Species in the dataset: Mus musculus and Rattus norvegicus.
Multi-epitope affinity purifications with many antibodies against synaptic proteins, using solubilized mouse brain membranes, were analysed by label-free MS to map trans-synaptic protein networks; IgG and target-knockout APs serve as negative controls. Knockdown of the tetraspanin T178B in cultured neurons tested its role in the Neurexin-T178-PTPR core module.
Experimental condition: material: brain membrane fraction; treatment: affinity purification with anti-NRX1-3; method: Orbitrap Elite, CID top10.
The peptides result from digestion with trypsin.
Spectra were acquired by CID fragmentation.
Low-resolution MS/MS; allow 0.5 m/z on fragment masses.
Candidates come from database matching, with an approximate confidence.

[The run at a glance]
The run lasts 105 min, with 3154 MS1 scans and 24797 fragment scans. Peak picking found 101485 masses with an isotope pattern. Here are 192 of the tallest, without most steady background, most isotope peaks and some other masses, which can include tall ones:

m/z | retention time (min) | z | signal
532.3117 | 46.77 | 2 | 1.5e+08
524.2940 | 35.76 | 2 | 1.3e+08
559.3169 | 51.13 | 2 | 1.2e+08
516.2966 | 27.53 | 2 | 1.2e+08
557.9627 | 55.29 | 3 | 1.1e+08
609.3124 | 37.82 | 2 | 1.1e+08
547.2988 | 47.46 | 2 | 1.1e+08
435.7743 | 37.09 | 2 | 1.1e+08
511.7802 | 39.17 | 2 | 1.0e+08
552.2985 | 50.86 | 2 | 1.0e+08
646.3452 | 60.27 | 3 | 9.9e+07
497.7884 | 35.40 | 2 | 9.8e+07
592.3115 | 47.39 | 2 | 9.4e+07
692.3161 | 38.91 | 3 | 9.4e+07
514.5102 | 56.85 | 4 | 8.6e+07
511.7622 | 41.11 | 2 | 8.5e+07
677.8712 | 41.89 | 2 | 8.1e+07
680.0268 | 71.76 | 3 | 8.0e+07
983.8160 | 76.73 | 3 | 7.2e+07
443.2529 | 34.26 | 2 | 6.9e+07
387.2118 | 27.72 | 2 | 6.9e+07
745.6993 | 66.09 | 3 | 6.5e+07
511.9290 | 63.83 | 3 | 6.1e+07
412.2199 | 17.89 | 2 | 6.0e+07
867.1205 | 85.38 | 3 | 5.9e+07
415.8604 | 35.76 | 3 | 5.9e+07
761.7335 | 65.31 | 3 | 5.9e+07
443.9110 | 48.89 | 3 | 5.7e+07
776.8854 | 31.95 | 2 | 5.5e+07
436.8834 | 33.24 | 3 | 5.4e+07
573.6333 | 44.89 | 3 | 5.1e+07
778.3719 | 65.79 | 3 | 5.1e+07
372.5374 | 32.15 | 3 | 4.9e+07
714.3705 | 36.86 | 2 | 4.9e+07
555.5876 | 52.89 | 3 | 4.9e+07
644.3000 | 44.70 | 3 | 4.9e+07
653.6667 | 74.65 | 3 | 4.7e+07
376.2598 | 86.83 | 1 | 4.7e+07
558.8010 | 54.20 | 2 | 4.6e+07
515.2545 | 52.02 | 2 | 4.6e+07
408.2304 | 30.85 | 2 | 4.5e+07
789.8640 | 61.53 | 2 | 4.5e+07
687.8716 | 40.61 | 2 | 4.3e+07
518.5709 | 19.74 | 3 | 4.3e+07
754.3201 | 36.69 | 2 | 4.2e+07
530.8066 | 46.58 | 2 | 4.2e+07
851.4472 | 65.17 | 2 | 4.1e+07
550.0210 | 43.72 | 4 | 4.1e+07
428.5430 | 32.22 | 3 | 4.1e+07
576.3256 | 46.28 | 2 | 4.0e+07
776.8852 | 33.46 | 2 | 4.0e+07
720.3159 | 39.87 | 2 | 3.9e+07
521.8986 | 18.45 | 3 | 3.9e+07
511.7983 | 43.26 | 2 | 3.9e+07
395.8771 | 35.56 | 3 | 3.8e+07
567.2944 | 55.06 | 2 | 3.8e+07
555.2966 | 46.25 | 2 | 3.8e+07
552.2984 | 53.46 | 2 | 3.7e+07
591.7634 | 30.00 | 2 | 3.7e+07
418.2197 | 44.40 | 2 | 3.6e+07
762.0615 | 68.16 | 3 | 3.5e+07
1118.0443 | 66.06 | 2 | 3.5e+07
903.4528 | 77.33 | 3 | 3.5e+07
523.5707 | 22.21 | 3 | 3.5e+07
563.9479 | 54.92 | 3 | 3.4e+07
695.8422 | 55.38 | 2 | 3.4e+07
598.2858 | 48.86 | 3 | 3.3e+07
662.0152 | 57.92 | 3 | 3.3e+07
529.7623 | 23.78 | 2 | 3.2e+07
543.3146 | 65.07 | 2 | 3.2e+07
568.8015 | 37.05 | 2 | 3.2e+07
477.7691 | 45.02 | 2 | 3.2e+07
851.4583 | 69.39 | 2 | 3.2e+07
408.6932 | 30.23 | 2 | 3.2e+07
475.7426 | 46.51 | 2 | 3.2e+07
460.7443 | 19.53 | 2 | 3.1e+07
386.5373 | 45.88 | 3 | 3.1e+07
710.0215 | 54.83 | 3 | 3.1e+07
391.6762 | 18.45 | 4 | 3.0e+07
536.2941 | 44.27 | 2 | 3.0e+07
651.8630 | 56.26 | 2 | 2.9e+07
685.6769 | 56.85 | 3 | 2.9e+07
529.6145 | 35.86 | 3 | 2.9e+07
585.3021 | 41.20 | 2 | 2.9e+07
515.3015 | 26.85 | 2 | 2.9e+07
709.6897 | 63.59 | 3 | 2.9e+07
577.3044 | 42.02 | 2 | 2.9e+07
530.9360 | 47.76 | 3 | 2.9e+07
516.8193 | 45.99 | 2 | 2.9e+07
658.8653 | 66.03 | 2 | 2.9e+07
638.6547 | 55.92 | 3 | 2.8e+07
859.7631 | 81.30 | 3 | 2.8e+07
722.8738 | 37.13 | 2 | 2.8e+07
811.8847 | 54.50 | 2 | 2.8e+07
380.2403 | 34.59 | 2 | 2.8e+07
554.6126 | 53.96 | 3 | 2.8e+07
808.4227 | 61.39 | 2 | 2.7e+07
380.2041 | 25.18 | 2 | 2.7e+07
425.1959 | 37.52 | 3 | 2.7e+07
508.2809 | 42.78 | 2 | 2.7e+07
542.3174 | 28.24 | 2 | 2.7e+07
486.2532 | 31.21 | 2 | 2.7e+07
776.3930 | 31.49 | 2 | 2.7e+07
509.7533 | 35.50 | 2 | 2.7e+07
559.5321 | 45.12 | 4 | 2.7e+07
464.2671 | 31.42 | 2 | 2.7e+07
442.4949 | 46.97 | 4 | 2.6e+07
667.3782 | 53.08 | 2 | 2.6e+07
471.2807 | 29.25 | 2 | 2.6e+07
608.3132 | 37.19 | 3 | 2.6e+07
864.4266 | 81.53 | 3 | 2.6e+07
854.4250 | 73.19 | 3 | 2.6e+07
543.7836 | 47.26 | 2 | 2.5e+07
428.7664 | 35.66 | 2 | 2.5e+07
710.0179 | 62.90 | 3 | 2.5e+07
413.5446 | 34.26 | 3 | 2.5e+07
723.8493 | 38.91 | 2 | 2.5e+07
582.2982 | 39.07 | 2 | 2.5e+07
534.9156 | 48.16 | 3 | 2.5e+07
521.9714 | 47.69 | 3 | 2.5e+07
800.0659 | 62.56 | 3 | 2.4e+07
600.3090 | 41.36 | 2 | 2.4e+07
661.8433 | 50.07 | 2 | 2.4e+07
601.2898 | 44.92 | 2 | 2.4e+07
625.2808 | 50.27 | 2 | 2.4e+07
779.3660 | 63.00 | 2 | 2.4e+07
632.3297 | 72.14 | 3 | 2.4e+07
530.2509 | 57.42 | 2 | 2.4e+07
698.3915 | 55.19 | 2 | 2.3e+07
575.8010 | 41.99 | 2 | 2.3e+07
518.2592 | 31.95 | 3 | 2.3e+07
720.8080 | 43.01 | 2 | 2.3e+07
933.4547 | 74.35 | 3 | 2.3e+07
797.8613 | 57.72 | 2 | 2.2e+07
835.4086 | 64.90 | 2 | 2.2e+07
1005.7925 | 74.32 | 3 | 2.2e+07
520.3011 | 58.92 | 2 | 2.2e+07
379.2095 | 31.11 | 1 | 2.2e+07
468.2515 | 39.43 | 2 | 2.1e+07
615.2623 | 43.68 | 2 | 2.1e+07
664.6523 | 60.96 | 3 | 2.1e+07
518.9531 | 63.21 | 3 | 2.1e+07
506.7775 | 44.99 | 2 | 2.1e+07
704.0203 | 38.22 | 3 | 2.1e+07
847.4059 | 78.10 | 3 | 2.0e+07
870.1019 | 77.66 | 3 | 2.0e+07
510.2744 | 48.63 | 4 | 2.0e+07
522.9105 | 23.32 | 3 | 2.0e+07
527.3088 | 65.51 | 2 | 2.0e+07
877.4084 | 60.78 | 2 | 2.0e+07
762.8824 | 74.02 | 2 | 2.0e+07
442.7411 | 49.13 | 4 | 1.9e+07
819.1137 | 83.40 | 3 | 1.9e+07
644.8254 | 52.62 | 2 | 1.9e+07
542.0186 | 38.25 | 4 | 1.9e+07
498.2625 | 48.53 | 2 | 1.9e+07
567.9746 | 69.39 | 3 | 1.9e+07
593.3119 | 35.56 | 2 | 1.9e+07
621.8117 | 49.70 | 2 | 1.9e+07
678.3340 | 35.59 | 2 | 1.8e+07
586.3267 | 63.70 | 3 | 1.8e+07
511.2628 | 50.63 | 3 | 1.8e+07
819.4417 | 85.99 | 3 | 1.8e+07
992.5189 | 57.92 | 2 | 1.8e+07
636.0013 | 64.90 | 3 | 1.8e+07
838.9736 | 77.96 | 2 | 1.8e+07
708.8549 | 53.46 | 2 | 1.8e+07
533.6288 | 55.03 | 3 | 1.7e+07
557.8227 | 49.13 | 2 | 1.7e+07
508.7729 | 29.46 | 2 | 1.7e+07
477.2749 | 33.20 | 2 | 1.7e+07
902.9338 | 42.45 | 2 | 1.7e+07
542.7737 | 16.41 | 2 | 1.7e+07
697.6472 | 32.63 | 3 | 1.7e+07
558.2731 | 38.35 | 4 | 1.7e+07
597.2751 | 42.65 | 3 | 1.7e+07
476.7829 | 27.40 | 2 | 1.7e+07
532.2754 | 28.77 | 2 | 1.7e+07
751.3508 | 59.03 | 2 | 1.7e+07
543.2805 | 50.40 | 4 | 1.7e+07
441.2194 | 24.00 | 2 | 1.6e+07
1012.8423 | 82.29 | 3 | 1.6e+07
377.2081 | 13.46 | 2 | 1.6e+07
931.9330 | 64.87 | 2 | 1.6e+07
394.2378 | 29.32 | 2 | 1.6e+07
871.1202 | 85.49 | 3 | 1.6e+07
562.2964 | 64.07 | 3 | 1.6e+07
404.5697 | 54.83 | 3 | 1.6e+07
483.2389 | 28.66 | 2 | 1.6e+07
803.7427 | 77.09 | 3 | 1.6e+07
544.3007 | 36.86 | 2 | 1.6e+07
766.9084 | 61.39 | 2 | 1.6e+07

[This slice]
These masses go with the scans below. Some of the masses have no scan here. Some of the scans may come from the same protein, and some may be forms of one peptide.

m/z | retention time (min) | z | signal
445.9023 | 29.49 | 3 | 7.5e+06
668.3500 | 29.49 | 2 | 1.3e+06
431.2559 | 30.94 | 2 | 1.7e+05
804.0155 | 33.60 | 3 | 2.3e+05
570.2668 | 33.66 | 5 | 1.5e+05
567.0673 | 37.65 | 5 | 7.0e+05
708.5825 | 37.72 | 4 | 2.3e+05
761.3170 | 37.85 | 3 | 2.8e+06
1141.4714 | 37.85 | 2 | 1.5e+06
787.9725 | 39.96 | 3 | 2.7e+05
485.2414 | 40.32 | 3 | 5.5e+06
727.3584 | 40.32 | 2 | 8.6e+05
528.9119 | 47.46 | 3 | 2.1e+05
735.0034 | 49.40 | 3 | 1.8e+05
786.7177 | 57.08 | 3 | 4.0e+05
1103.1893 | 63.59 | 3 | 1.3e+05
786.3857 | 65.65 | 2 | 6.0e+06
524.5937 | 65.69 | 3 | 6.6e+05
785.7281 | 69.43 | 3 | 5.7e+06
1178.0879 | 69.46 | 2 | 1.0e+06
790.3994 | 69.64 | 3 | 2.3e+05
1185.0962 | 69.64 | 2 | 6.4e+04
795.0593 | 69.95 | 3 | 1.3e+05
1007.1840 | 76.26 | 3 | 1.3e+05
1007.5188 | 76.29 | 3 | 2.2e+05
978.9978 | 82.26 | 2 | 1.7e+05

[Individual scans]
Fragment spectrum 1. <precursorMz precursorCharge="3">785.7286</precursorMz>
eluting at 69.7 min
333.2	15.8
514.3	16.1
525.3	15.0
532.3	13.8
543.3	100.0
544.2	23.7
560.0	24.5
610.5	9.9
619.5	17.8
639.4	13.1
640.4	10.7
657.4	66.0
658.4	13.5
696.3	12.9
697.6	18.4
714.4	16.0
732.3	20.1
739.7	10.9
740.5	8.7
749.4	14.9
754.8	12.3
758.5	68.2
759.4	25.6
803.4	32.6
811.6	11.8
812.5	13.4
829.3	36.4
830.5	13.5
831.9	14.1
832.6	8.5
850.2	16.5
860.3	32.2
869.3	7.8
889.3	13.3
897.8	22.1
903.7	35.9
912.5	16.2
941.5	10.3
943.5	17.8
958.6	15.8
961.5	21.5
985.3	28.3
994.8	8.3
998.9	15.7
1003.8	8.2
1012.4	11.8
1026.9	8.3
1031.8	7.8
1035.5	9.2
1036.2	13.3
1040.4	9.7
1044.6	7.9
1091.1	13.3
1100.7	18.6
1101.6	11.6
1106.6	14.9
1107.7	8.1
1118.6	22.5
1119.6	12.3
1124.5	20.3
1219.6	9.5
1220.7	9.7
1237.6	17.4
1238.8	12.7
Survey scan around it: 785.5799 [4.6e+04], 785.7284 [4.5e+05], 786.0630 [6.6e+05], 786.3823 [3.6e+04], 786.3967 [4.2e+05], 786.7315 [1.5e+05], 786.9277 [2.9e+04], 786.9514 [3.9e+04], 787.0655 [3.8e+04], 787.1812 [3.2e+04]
Peaks accounted for:
mz,ion
543.3,y5
758.5,y7
657.4,y6
829.3,y8
803.4,b8
860.3,b9
759.4,y7 iso1
560.0,y10++
544.2,y5 iso1
1118.6,y10
961.5,b10
1124.5,b11
732.3,b7
619.5,b12++ or b6
943.5,b10-H2O
1237.6,b12
850.2,b16++
912.5,y17++
514.3,b5-H2O
714.4,b7-H2O
333.2,y3
958.6,y9
525.3,y5-H2O
532.3,b5
658.4,y6 iso1
830.5,y8 iso1
812.5,y15++ or y8-NH3
1091.1,b21++
639.4,y6-H2O
1238.8,b12 iso1
1119.6,y10 iso1
610.5,b12-H2O++
1040.4,b20++
1044.6,y19++
869.3,y16++
Best match: GPITYSLAGTYIC[Carbamidomethyl]EATNPIGTR (very high, 99%)

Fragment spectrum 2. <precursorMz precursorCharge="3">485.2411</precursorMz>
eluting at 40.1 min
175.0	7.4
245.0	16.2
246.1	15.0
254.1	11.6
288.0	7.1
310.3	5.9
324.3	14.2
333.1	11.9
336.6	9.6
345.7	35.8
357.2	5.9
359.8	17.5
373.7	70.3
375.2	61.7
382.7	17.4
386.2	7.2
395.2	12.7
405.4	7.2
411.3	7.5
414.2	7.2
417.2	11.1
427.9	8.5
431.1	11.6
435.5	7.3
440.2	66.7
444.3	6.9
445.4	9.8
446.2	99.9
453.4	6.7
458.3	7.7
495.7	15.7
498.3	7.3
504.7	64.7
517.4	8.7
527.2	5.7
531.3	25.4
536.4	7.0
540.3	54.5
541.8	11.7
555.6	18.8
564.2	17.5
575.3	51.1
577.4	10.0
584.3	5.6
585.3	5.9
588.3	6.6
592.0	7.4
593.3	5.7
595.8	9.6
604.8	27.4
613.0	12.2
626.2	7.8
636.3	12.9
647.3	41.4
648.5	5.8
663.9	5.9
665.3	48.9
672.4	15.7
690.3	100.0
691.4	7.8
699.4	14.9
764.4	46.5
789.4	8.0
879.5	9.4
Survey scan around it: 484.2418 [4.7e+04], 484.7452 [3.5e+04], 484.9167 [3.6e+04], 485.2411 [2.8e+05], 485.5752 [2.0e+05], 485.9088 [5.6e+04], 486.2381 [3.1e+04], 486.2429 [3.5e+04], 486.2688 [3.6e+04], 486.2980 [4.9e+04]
Peaks accounted for:
mz,ion
690.3,y6
446.2,y4
373.7,b6-H2O++
440.2,b7++
504.7,b8++
375.2,y3
540.3,b9++
575.3,y5
665.3,b5
764.4,b6
647.3,b5-H2O
345.7,y6++
604.8,b10++
531.3,b9-H2O++
564.2,b4
382.7,b6++
495.7,b8-H2O++
246.1,y2
395.2,y7++
333.1,b5++
254.1,b2
417.2,b3
595.8,b10-H2O++
879.5,b7
789.4,y7
691.4,y6 iso1
175.0,y1
386.2,y7-H2O++
357.2,y3-H2O
Best match: RPYFTVDEAEAR (very high, 99%)

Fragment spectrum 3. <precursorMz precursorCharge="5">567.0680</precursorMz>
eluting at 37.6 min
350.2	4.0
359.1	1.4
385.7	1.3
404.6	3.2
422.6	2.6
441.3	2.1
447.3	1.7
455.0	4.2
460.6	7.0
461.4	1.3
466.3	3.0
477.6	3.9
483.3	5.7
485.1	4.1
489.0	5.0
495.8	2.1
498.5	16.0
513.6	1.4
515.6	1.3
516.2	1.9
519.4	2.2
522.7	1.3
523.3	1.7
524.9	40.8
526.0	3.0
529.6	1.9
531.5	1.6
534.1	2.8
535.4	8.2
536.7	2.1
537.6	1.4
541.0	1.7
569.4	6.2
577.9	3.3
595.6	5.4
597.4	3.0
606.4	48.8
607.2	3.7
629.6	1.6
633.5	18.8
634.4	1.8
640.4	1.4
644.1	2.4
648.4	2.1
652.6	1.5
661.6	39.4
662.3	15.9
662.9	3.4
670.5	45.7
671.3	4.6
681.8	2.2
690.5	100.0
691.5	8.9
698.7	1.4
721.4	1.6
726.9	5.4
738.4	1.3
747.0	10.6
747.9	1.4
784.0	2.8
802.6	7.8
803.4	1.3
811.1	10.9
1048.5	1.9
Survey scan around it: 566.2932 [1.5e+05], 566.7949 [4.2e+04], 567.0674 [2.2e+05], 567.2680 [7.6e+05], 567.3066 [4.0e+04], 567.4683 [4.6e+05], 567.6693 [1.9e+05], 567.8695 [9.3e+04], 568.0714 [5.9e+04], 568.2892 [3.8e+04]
Peaks accounted for:
mz,ion
690.5,b13++
606.4,y10++
670.5,y11++
524.9,y9++
633.5,b12++
498.5,b14+++
811.1,b15++
747.0,b14++
569.4,b11++
726.9,y12++
784.0,y13++
519.4,y4
Best match: AGIPQHHPPMAQNLQYPDDSDDEKK (high, 90%)

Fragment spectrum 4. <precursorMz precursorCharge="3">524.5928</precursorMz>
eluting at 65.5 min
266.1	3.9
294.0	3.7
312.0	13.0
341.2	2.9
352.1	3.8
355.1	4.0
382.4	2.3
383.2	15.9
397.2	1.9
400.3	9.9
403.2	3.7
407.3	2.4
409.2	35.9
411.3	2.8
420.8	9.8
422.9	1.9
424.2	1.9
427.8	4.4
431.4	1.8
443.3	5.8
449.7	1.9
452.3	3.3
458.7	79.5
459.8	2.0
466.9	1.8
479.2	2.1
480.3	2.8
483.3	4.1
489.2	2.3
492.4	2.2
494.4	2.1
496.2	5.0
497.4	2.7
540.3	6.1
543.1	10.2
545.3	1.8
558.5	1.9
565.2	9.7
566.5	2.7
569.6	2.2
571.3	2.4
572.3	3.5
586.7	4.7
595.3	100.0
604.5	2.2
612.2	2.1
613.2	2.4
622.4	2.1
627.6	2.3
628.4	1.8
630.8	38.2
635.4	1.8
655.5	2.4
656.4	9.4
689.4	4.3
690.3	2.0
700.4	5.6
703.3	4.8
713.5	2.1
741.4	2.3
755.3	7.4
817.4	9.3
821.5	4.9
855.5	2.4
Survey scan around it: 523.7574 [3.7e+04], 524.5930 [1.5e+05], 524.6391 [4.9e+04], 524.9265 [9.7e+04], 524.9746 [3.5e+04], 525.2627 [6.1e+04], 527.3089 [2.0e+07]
Peaks accounted for:
mz,ion
595.3,y9++
458.7,y7++
630.8,y10++
409.2,y6++
383.2,b4
312.0,b3
543.1,b5
400.3,y6-H2O++
420.8,y10+++
656.4,b6
817.4,y6
755.3,b7
540.3,y4
703.3,y5
403.2,y3
Best match: [Gln->pyro-Glu]-QSLAC[Carbamidomethyl]IVNYHLDR (very high, 99%)

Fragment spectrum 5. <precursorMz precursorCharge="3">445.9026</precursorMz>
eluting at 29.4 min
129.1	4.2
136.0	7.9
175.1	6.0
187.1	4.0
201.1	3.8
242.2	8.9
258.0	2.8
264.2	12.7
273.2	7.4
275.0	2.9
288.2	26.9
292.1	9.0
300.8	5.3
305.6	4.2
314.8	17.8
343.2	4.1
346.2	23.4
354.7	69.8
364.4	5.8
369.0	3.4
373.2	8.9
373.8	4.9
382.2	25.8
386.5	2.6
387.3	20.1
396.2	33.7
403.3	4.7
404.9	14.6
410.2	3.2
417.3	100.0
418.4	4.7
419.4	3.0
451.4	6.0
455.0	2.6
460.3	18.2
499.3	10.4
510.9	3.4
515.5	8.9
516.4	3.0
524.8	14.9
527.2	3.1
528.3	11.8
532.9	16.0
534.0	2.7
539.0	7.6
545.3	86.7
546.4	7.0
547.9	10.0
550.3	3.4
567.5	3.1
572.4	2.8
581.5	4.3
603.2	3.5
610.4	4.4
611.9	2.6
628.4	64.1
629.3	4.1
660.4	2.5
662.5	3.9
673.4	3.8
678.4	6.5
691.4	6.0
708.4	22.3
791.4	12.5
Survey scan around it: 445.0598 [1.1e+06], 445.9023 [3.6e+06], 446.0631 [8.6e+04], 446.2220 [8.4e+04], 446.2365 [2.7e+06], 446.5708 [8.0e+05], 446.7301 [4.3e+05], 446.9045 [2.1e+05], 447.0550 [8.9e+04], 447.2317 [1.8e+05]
Peaks accounted for:
mz,ion
417.3,y3
545.3,y4
354.7,y5++
628.4,b6
396.2,b7++
288.2,y2
708.4,y5
387.3,b7-H2O++
460.3,b8++
314.8,b6++
524.8,b9++
791.4,b7
528.3,y4-NH3
499.3,b5
547.9,y9++
242.2,b2
136.0,Imm-Y
546.4,y4 iso1
175.1,y1
418.4,y3 iso1
629.3,b6 iso1
611.9,y10++
455.0,y7++
Best match: LKGEAEYQEIR (very high, 99%)

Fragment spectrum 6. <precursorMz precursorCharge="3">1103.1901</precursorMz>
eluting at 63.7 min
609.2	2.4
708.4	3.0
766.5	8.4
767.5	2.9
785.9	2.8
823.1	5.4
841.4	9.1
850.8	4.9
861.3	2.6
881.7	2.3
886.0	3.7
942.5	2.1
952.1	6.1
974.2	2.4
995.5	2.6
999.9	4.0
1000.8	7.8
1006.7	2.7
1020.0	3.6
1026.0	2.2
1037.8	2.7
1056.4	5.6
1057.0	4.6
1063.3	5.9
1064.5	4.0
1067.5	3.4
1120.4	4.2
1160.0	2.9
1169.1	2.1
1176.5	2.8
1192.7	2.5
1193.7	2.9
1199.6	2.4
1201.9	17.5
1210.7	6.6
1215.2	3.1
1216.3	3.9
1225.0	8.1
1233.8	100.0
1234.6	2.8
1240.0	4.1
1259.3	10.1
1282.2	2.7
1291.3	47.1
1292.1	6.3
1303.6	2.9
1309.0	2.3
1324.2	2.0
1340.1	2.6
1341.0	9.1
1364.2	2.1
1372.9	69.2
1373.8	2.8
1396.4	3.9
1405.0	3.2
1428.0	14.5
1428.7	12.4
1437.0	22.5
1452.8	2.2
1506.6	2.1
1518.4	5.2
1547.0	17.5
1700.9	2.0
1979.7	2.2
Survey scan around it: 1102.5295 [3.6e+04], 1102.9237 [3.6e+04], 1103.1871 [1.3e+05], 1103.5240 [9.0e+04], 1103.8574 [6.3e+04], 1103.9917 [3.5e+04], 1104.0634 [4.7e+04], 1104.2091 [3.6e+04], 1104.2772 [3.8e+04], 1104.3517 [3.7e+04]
Peaks accounted for:
mz,ion
1233.8,y22++
1372.9,y24++
1291.3,y23++
1437.0,y25++
1547.0,y27++
1428.0,y25-H2O++ or y25-NH3++
841.4,b7
766.5,y7
1225.0,y22-H2O++ or y22-NH3++
1210.7,y11
1518.4,y26++
886.0,y16++
1067.5,b9
708.4,b6-H2O
767.5,y7 iso1
1193.7,y11-NH3
785.9,y14++
995.5,y9
1192.7,y11-H2O
881.7,y8
942.5,y17++
Best match: TLGYQYDPEQLDLAENM[Oxidation]VSQNDGSFISKK with an M+1 precursor (very high, 99%)

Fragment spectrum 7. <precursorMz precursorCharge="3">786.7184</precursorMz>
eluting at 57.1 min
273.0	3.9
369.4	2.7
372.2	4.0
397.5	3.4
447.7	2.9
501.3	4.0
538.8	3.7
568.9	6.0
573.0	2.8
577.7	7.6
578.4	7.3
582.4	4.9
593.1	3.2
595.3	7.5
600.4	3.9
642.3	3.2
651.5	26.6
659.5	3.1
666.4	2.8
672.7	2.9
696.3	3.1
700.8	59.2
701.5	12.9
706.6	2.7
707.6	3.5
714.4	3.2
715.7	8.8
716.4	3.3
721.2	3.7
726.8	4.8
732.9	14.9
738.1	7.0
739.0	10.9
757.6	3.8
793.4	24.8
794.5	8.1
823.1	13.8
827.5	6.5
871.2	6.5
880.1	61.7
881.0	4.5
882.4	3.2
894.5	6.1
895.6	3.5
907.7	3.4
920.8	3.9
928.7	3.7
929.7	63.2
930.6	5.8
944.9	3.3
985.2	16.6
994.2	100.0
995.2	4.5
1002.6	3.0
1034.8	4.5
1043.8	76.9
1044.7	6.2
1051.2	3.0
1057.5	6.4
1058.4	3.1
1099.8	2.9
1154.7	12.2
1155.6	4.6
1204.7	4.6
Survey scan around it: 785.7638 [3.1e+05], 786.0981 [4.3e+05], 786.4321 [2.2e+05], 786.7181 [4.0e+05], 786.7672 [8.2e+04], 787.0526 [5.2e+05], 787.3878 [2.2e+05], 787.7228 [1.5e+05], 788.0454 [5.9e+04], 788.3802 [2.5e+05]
Peaks accounted for:
mz,ion
994.2,y17++
1043.8,y18++
929.7,y16++
880.1,y15++
651.5,y11++ or b12++
793.4,y7
985.2,y17-H2O++
732.9,b13++
823.1,y14++ or b15-H2O++
1154.7,y10
739.0,y19+++
715.7,y12++
794.5,y7 iso1
595.3,y5
827.5,b8
894.5,y8
582.4,b6-H2O
1204.7,b11
1155.6,y10 iso1
501.3,b5
372.2,b4
273.0,b3
600.4,b6
895.6,y8 iso1
714.4,b7
369.4,y3
Best match: SGQVEVNITEFPYTPTPEHGR (very high, 99%)

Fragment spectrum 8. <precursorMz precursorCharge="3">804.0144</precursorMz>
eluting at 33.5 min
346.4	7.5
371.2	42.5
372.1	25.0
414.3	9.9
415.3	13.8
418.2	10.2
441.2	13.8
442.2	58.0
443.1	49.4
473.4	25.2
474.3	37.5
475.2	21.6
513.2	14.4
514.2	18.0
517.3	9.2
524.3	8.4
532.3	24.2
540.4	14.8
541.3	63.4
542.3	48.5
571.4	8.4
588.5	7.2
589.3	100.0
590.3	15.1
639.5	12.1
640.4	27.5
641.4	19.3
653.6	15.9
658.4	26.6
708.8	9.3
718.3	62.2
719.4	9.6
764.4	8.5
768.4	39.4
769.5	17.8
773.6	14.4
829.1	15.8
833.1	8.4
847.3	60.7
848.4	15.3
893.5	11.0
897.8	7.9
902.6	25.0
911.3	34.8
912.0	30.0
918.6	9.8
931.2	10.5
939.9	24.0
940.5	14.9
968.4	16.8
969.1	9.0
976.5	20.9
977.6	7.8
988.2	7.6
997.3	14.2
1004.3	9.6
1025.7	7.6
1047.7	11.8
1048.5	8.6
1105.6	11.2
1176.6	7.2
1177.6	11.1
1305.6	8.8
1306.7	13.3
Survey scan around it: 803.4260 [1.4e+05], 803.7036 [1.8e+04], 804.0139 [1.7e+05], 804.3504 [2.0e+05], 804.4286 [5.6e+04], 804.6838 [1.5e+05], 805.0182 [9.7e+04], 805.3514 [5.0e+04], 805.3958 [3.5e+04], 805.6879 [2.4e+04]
Peaks accounted for:
mz,ion
589.3,y7
718.3,y8
847.3,y9 or b16++
911.3,b17++
640.4,a8
902.6,b17-H2O++
532.3,y6
939.9,b18++
475.2,y5
976.5,y10
968.4,b19++
653.6,b13++
590.3,y7 iso1
773.6,b15-H2O++
997.3,b20++
418.2,y4
918.6,b10
719.4,y8 iso1
708.8,b14-H2O++
1305.6,b13
524.3,b6
977.6,y10 iso1
1025.7,b21++
1176.6,b12
Best match: KAGPLGGSSYEEEEEEEGGGGGER (very high, 99%)

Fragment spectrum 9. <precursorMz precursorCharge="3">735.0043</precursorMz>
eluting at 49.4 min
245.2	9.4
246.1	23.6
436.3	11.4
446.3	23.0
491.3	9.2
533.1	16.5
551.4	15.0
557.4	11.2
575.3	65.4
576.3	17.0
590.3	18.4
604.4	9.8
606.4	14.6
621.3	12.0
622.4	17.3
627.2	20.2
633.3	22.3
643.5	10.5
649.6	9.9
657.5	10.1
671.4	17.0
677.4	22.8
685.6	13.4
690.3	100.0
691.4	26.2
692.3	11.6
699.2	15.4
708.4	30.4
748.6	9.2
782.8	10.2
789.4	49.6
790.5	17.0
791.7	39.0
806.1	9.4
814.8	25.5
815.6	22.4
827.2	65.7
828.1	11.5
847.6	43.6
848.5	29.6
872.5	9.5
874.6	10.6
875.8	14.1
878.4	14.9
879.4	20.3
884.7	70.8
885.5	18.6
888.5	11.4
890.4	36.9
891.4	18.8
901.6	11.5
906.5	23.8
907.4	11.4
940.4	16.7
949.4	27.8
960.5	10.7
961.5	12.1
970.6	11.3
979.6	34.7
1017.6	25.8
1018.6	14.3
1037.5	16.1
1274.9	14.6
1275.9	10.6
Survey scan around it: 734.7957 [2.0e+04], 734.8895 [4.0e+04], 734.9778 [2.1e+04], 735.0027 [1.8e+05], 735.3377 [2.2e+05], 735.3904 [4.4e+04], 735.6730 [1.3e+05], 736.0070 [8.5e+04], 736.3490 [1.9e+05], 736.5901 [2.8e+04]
Against scan 2, this peptide measures about 749.29 Da heavier. Shared peaks include scan 2's y2, y4, y5, y6 and y7. Shifted by that mass, divided by the ion's charge: that scan's b7++ to 814.8 (b13++ here), b8++ to 879.4 (b14++ here), b10++ to 979.6 (b16++ here).
Peaks accounted for:
mz,ion
690.3,y6
884.7,y15++
827.2,y14++
575.3,y5
789.4,y7
791.7,y13++
890.4,y8
979.6,b16++
691.4,y6 iso1
814.8,b13++
906.5,b7
246.1,y2
446.3,y4
633.3,y16+++
879.4,b14++
891.4,y8 iso1
590.3,y15+++
622.4,b5
576.3,y5 iso1
790.5,y7 iso1
1037.5,y9
878.4,a7
436.3,b3
888.5,b7-H2O
907.4,b7 iso1
970.6,b16-H2O++
657.5,b10++
649.6,y11++
806.1,b13-H2O++
Best match: [Formyl]-YDEDAKRPYFTVDEAEAR (high, 85%)

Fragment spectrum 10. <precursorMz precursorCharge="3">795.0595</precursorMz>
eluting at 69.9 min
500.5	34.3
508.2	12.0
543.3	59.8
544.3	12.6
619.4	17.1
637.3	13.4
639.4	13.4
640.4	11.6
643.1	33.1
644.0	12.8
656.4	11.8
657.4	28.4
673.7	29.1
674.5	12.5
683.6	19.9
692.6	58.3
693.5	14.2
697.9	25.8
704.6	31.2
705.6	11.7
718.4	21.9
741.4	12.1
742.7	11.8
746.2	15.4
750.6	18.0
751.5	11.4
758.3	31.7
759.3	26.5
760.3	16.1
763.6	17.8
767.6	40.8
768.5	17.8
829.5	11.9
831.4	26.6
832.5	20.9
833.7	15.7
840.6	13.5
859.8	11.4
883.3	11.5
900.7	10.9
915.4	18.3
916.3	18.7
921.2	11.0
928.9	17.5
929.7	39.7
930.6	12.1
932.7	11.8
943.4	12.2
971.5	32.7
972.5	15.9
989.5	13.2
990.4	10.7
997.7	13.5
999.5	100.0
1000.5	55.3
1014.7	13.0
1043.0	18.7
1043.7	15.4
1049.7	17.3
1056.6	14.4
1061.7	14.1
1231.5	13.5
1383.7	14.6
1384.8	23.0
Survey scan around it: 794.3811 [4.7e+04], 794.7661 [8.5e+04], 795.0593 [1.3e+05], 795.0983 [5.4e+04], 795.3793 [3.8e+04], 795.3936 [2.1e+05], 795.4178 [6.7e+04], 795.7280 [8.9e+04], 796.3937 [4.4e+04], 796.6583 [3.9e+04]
Peaks accounted for: no assignments
Best match: not identified

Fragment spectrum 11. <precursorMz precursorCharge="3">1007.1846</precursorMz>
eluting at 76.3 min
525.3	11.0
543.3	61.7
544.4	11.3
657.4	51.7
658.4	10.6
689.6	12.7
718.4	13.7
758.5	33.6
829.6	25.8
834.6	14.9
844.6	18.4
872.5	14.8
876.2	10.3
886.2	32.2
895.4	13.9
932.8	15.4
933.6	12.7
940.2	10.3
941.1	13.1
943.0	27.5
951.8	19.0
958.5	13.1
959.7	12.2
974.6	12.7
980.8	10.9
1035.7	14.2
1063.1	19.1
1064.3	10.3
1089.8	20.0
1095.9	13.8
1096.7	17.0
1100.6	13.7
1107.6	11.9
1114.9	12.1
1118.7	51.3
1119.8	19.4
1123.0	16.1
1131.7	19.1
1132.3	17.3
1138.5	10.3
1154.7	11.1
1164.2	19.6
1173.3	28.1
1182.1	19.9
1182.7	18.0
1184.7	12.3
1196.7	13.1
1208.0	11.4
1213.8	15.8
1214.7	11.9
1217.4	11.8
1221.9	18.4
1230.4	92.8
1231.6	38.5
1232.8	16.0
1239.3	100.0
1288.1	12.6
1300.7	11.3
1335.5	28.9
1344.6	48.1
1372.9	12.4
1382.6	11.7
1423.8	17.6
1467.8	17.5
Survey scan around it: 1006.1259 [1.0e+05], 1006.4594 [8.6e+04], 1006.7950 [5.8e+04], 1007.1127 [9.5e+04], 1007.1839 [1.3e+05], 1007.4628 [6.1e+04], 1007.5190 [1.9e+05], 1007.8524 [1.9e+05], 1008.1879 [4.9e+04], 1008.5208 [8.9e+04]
Relative to scan 1, the neutral mass is about 664.37 Da heavier. Shared peaks include scan 1's y5, y6, y7, y8, y9 and y10. Shifted by that mass, divided by the ion's charge: that scan's b5 to 1196.7 (b10 here), b8 to 1467.8 (b13 here), b16++ to 1182.1 (b21++ here), b20++ to 1372.9 (b25++ here).
Peaks accounted for:
mz,ion
1239.3,b22++
1230.4,b22-H2O++
543.3,y5
657.4,y6
1118.7,y10
1344.6,b24++
1231.6,y11
758.5,y7
1173.3,b21-H2O++
829.6,y8
1182.1,b21++
1119.8,y10 iso1
1131.7,b20++
951.8,b17++
1467.8,b13
1232.8,y11 iso1
1100.6,y10-H2O
1196.7,b10
958.5,y9
1372.9,b25++
544.4,y5 iso1
525.3,y5-H2O
658.4,y6 iso1
Best match: TLFFRGPITYSLAGTYIC[Carbamidomethyl]EATNPIGTR (very high, 99%)

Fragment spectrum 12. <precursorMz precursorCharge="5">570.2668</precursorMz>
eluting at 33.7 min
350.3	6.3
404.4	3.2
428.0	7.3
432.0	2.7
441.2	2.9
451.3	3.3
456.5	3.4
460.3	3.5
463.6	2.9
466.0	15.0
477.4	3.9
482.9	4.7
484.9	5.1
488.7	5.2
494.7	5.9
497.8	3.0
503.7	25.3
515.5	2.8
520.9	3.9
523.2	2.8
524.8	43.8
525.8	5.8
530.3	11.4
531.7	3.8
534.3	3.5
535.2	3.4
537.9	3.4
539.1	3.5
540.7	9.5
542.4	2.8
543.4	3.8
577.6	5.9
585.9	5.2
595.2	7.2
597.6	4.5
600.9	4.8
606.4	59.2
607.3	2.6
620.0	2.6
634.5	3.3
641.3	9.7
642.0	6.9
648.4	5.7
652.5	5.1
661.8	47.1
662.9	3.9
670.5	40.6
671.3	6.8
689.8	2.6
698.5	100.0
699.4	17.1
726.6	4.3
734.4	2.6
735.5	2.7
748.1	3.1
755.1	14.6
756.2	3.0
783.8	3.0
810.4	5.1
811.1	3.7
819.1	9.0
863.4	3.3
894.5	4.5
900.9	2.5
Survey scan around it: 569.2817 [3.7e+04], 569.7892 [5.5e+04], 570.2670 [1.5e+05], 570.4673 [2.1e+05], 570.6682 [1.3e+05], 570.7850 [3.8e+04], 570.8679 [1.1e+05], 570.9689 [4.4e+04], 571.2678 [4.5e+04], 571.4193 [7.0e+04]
Against scan 3, this peptide measures about 15.99 Da heavier. Shared peaks include that scan's y9++, y10++ and y11++. Moved by the same mass, divided by the ion's charge: scan 3's b12++ to 641.3, b13++ to 698.5, b14++ to 755.1, b14+++ to 503.7, b15++ to 819.1.
Peaks accounted for:
mz,ion
698.5,b13++
606.4,y10++
524.8,y9++
670.5,y11++
503.7,b14+++
466.0,b13+++
755.1,b14++
641.3,b12++
819.1,b15++
Best match: AGIPQHHPPM[Oxidation]AQNLQYPDDSDDEKK (high, 90%)

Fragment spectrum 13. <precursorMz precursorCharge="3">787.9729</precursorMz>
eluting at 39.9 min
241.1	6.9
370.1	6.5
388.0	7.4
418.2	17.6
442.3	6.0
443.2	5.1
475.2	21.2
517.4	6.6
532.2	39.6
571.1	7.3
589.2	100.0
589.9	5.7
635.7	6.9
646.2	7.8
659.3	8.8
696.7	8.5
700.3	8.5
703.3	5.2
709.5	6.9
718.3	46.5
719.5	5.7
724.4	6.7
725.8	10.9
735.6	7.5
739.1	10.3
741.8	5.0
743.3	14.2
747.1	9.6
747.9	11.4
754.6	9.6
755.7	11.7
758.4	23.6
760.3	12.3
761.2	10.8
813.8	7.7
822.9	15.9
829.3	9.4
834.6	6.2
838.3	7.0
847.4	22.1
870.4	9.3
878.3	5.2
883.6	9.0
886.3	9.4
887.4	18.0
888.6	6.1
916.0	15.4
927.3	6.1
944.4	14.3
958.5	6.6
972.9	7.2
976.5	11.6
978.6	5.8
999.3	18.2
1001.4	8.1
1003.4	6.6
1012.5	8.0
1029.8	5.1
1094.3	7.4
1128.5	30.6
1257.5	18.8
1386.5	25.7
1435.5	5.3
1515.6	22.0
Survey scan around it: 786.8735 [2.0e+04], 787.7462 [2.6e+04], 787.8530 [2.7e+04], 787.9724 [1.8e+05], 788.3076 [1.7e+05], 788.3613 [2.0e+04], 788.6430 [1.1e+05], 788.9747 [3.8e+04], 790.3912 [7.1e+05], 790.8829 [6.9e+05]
Peaks accounted for:
mz,ion
589.2,y7
718.3,y8
532.2,y6
1128.5,b11
1386.5,b13
758.4,b14++
847.4,y9
1515.6,b14
475.2,y5
1257.5,b12
999.3,b10
887.4,b16++
418.2,y4
822.9,b15++
916.0,b17++
944.4,b18++
755.7,prec-H3PO4+++
976.5,y10
747.1,y14++
829.3,y9-H2O
870.4,b9
700.3,y8-H2O
1001.4,b20++
1012.5,y19++
813.8,b15-H2O++
1094.3,b22++
972.9,b19++
838.3,b16-H3PO4++
709.5,b14-H3PO4++
1003.4,y19-H2O++
958.5,y10-H2O
878.3,b16-H2O++
1029.8,b21++
Best match: AGPLGGS[Phospho]SYEEEEEEEGGGGGER (low, 40%); or AGPLGGSSY[Phospho]EEEEEEEGGGGGER (very low, 35%); or AGPLGGSS[Phospho]YEEEEEEEGGGGGER (very low, 20%)

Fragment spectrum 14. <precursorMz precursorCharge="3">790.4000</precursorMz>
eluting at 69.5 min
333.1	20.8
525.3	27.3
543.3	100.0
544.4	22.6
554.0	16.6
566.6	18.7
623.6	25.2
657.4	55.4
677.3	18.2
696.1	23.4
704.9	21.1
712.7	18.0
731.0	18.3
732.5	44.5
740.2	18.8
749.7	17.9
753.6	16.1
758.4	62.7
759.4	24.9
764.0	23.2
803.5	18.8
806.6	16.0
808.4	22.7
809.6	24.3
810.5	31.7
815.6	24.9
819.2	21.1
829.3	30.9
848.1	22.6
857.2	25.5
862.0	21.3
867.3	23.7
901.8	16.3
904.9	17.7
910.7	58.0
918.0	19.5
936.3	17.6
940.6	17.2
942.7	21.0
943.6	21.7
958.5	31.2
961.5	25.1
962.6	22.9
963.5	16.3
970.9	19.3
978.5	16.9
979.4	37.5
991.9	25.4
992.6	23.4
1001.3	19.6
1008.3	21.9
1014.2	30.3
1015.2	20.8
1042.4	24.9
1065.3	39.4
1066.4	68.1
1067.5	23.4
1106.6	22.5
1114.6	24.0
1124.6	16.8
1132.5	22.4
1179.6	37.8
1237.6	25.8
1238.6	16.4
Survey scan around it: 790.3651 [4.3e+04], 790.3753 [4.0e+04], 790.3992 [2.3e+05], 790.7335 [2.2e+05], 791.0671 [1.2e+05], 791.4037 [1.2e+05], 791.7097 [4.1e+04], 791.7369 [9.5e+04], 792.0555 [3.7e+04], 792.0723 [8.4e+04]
Against scan 1, the neutral mass is about 14.01 Da heavier. Shared peaks include that scan's b11, b12, y3, y5, y6, y7, y8 and y9. Moved by the same mass, divided by the ion's charge: that scan's b16++ to 857.2, y10 to 1132.5.
Peaks accounted for:
mz,ion
543.3,y5
758.4,y7
657.4,y6
732.5,b7
810.5,y15-H2O++
958.5,y9
829.3,y8
525.3,y5-H2O
1237.6,b12
857.2,b16++
623.6,y11++
961.5,b10
759.4,y7 iso1
848.1,b16-H2O++
544.4,y5 iso1
1132.5,y10
704.9,y12++
333.1,y3
1001.3,y18++
803.5,b8
904.9,b17-H2O++
1124.6,b11
554.0,b11-H2O++
1238.6,b12 iso1
806.6,b15++
Best match: GPITYSLAGTYIC[Propionamide]EATNPIGTR (high, 90%)

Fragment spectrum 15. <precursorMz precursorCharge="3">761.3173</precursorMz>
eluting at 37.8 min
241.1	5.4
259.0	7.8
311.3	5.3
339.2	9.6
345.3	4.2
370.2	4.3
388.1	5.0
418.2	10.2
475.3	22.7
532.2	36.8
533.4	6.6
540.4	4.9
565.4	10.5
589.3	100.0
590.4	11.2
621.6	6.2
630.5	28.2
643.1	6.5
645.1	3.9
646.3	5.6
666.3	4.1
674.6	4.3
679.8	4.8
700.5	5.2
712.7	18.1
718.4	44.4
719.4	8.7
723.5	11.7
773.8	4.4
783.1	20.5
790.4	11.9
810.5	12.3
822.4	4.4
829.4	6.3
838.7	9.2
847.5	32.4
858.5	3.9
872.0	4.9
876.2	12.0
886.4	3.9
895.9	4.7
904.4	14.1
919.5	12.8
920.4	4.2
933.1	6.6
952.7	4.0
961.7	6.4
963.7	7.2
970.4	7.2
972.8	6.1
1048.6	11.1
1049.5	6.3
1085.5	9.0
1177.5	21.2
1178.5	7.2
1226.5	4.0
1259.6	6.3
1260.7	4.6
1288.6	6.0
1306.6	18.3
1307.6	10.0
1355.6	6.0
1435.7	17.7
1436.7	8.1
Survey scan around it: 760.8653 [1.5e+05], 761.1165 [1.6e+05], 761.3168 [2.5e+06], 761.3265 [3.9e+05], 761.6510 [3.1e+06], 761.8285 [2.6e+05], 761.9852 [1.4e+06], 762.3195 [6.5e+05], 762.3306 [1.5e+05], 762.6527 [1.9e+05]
Relative to scan 8, this peptide measures about 128.09 Da lighter. Shared peaks include that scan's y4, y5, y6, y7 and y8. Shifted by that mass, divided by the ion's charge: scan 8's b10 to 790.4 (b9 here), b12 to 1048.6 (b11 here), b13 to 1177.5 (b12 here), b18++ to 876.2 (b17++ here), b19++ to 904.4 (b18++ here).
Peaks accounted for:
mz,ion
589.3,y7
718.4,y8
532.2,y6
847.5,y9
475.3,y5
1177.5,b12
783.1,b15++
1306.6,b13
1435.7,b14
904.4,b18++
919.5,b10
876.2,b17++
790.4,b9
590.4,y7 iso1
1048.6,b11
418.2,y4
1307.6,b13 iso1
339.2,b4
838.7,b16-H2O++
719.4,y8 iso1
1436.7,b14 iso1
1178.5,b12 iso1
533.4,y6 iso1
933.1,b19++
961.7,b20++
829.4,y9-H2O
1049.5,b11 iso1
1288.6,b13-H2O
311.3,a4
540.4,b7
872.0,y16++
773.8,b15-H2O++
920.4,b10 iso1
Best match: AGPLGGSSYEEEEEEEGGGGGER (very high, 99%)

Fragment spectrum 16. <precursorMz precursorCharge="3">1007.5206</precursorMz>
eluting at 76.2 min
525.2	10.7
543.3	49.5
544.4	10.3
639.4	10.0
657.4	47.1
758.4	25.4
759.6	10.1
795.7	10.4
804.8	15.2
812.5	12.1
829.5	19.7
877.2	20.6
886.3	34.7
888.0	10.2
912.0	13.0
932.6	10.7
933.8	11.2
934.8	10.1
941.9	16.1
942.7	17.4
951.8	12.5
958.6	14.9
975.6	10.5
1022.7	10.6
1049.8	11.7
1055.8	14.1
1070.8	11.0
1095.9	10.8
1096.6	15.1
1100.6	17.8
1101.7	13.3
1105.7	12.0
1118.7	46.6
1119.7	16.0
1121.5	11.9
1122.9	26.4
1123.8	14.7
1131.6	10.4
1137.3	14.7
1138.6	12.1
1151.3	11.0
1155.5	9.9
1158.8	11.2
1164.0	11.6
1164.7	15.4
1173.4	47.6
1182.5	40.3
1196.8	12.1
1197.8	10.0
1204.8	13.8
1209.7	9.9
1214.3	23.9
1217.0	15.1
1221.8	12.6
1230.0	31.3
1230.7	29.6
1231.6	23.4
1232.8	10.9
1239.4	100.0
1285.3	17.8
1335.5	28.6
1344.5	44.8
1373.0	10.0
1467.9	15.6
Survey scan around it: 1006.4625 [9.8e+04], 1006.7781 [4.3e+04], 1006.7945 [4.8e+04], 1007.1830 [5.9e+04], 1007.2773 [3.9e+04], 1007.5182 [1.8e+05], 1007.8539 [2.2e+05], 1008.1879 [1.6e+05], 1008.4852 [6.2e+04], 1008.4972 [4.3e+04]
Peaks accounted for:
mz,ion
1239.4,b22++
543.3,y5
1173.4,b21-H2O++
657.4,y6
1118.7,y10
1344.5,b24++
1182.5,b21++
758.4,y7
1231.6,y11
829.5,y8
1100.6,y10-H2O
942.7,b17-H2O++
1119.7,y10 iso1
1467.9,b13
958.6,y9
1101.7,y10-H2O iso1
951.8,b17++
1196.8,b10
812.5,y15++ or y8-NH3
1232.8,y11 iso1
932.6,b8
1022.7,b18-H2O++
1131.6,b20++
544.4,y5 iso1
759.6,y7 iso1
639.4,y6-H2O
1373.0,b25++
1197.8,b10 iso1
Best match: TLFFRGPITYSLAGTYIC[Carbamidomethyl]EATNPIGTR with an M+1 precursor (very high, 99%)

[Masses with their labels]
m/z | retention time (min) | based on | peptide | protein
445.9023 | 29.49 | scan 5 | LKGEAEYQEIR | Nectin1
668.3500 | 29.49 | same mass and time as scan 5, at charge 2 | LKGEAEYQEIR | Nectin1
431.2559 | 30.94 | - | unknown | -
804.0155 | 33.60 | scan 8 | KAGPLGGSSYEEEEEEEGGGGGER | Nectin1
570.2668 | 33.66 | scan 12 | AGIPQHHPPM[Oxidation]AQNLQYPDDSDDEKK | Nectin1
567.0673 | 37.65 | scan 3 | AGIPQHHPPMAQNLQYPDDSDDEKK | Nectin1
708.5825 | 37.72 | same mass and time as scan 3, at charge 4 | AGIPQHHPPMAQNLQYPDDSDDEKK | Nectin1
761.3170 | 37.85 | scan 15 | AGPLGGSSYEEEEEEEGGGGGER | Nectin1
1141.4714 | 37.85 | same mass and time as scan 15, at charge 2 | AGPLGGSSYEEEEEEEGGGGGER | Nectin1
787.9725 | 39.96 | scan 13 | AGPLGGS[Phospho]SYEEEEEEEGGGGGER (site uncertain) | Nectin1
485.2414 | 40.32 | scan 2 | RPYFTVDEAEAR | Nectin1
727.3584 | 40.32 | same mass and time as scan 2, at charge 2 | RPYFTVDEAEAR | Nectin1
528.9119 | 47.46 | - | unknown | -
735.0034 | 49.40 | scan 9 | [Formyl]-YDEDAKRPYFTVDEAEAR | Nectin1
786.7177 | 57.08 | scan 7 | SGQVEVNITEFPYTPTPEHGR | Nectin1
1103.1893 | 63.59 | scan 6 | TLGYQYDPEQLDLAENM[Oxidation]VSQNDGSFISKK with an M+1 precursor | Nectin1
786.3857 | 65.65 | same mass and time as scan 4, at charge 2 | [Gln->pyro-Glu]-QSLAC[Carbamidomethyl]IVNYHLDR | Nectin1
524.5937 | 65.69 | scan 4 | [Gln->pyro-Glu]-QSLAC[Carbamidomethyl]IVNYHLDR | Nectin1
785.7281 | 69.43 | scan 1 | GPITYSLAGTYIC[Carbamidomethyl]EATNPIGTR | Nectin1
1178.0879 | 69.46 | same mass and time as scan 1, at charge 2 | GPITYSLAGTYIC[Carbamidomethyl]EATNPIGTR | Nectin1
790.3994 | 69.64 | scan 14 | GPITYSLAGTYIC[Propionamide]EATNPIGTR | Nectin1
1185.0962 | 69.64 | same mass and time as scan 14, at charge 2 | GPITYSLAGTYIC[Propionamide]EATNPIGTR | Nectin1
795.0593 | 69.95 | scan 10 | unknown | -
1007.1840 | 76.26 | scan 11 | TLFFRGPITYSLAGTYIC[Carbamidomethyl]EATNPIGTR | Nectin1
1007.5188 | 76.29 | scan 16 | TLFFRGPITYSLAGTYIC[Carbamidomethyl]EATNPIGTR with an M+1 precursor | Nectin1
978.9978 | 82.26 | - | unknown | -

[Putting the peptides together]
- Scans 1, 2, 3, 4, 5, 6, 7, 8, 9, 11, 12, 13, 14, 15 and 16: 11 peptides of Nectin-1 (Nectin1, Q9JKF6). These scans cover residues 189-199, 222-234, 299-346, 402-449, 458-475 and 483-511 of its 515 residues.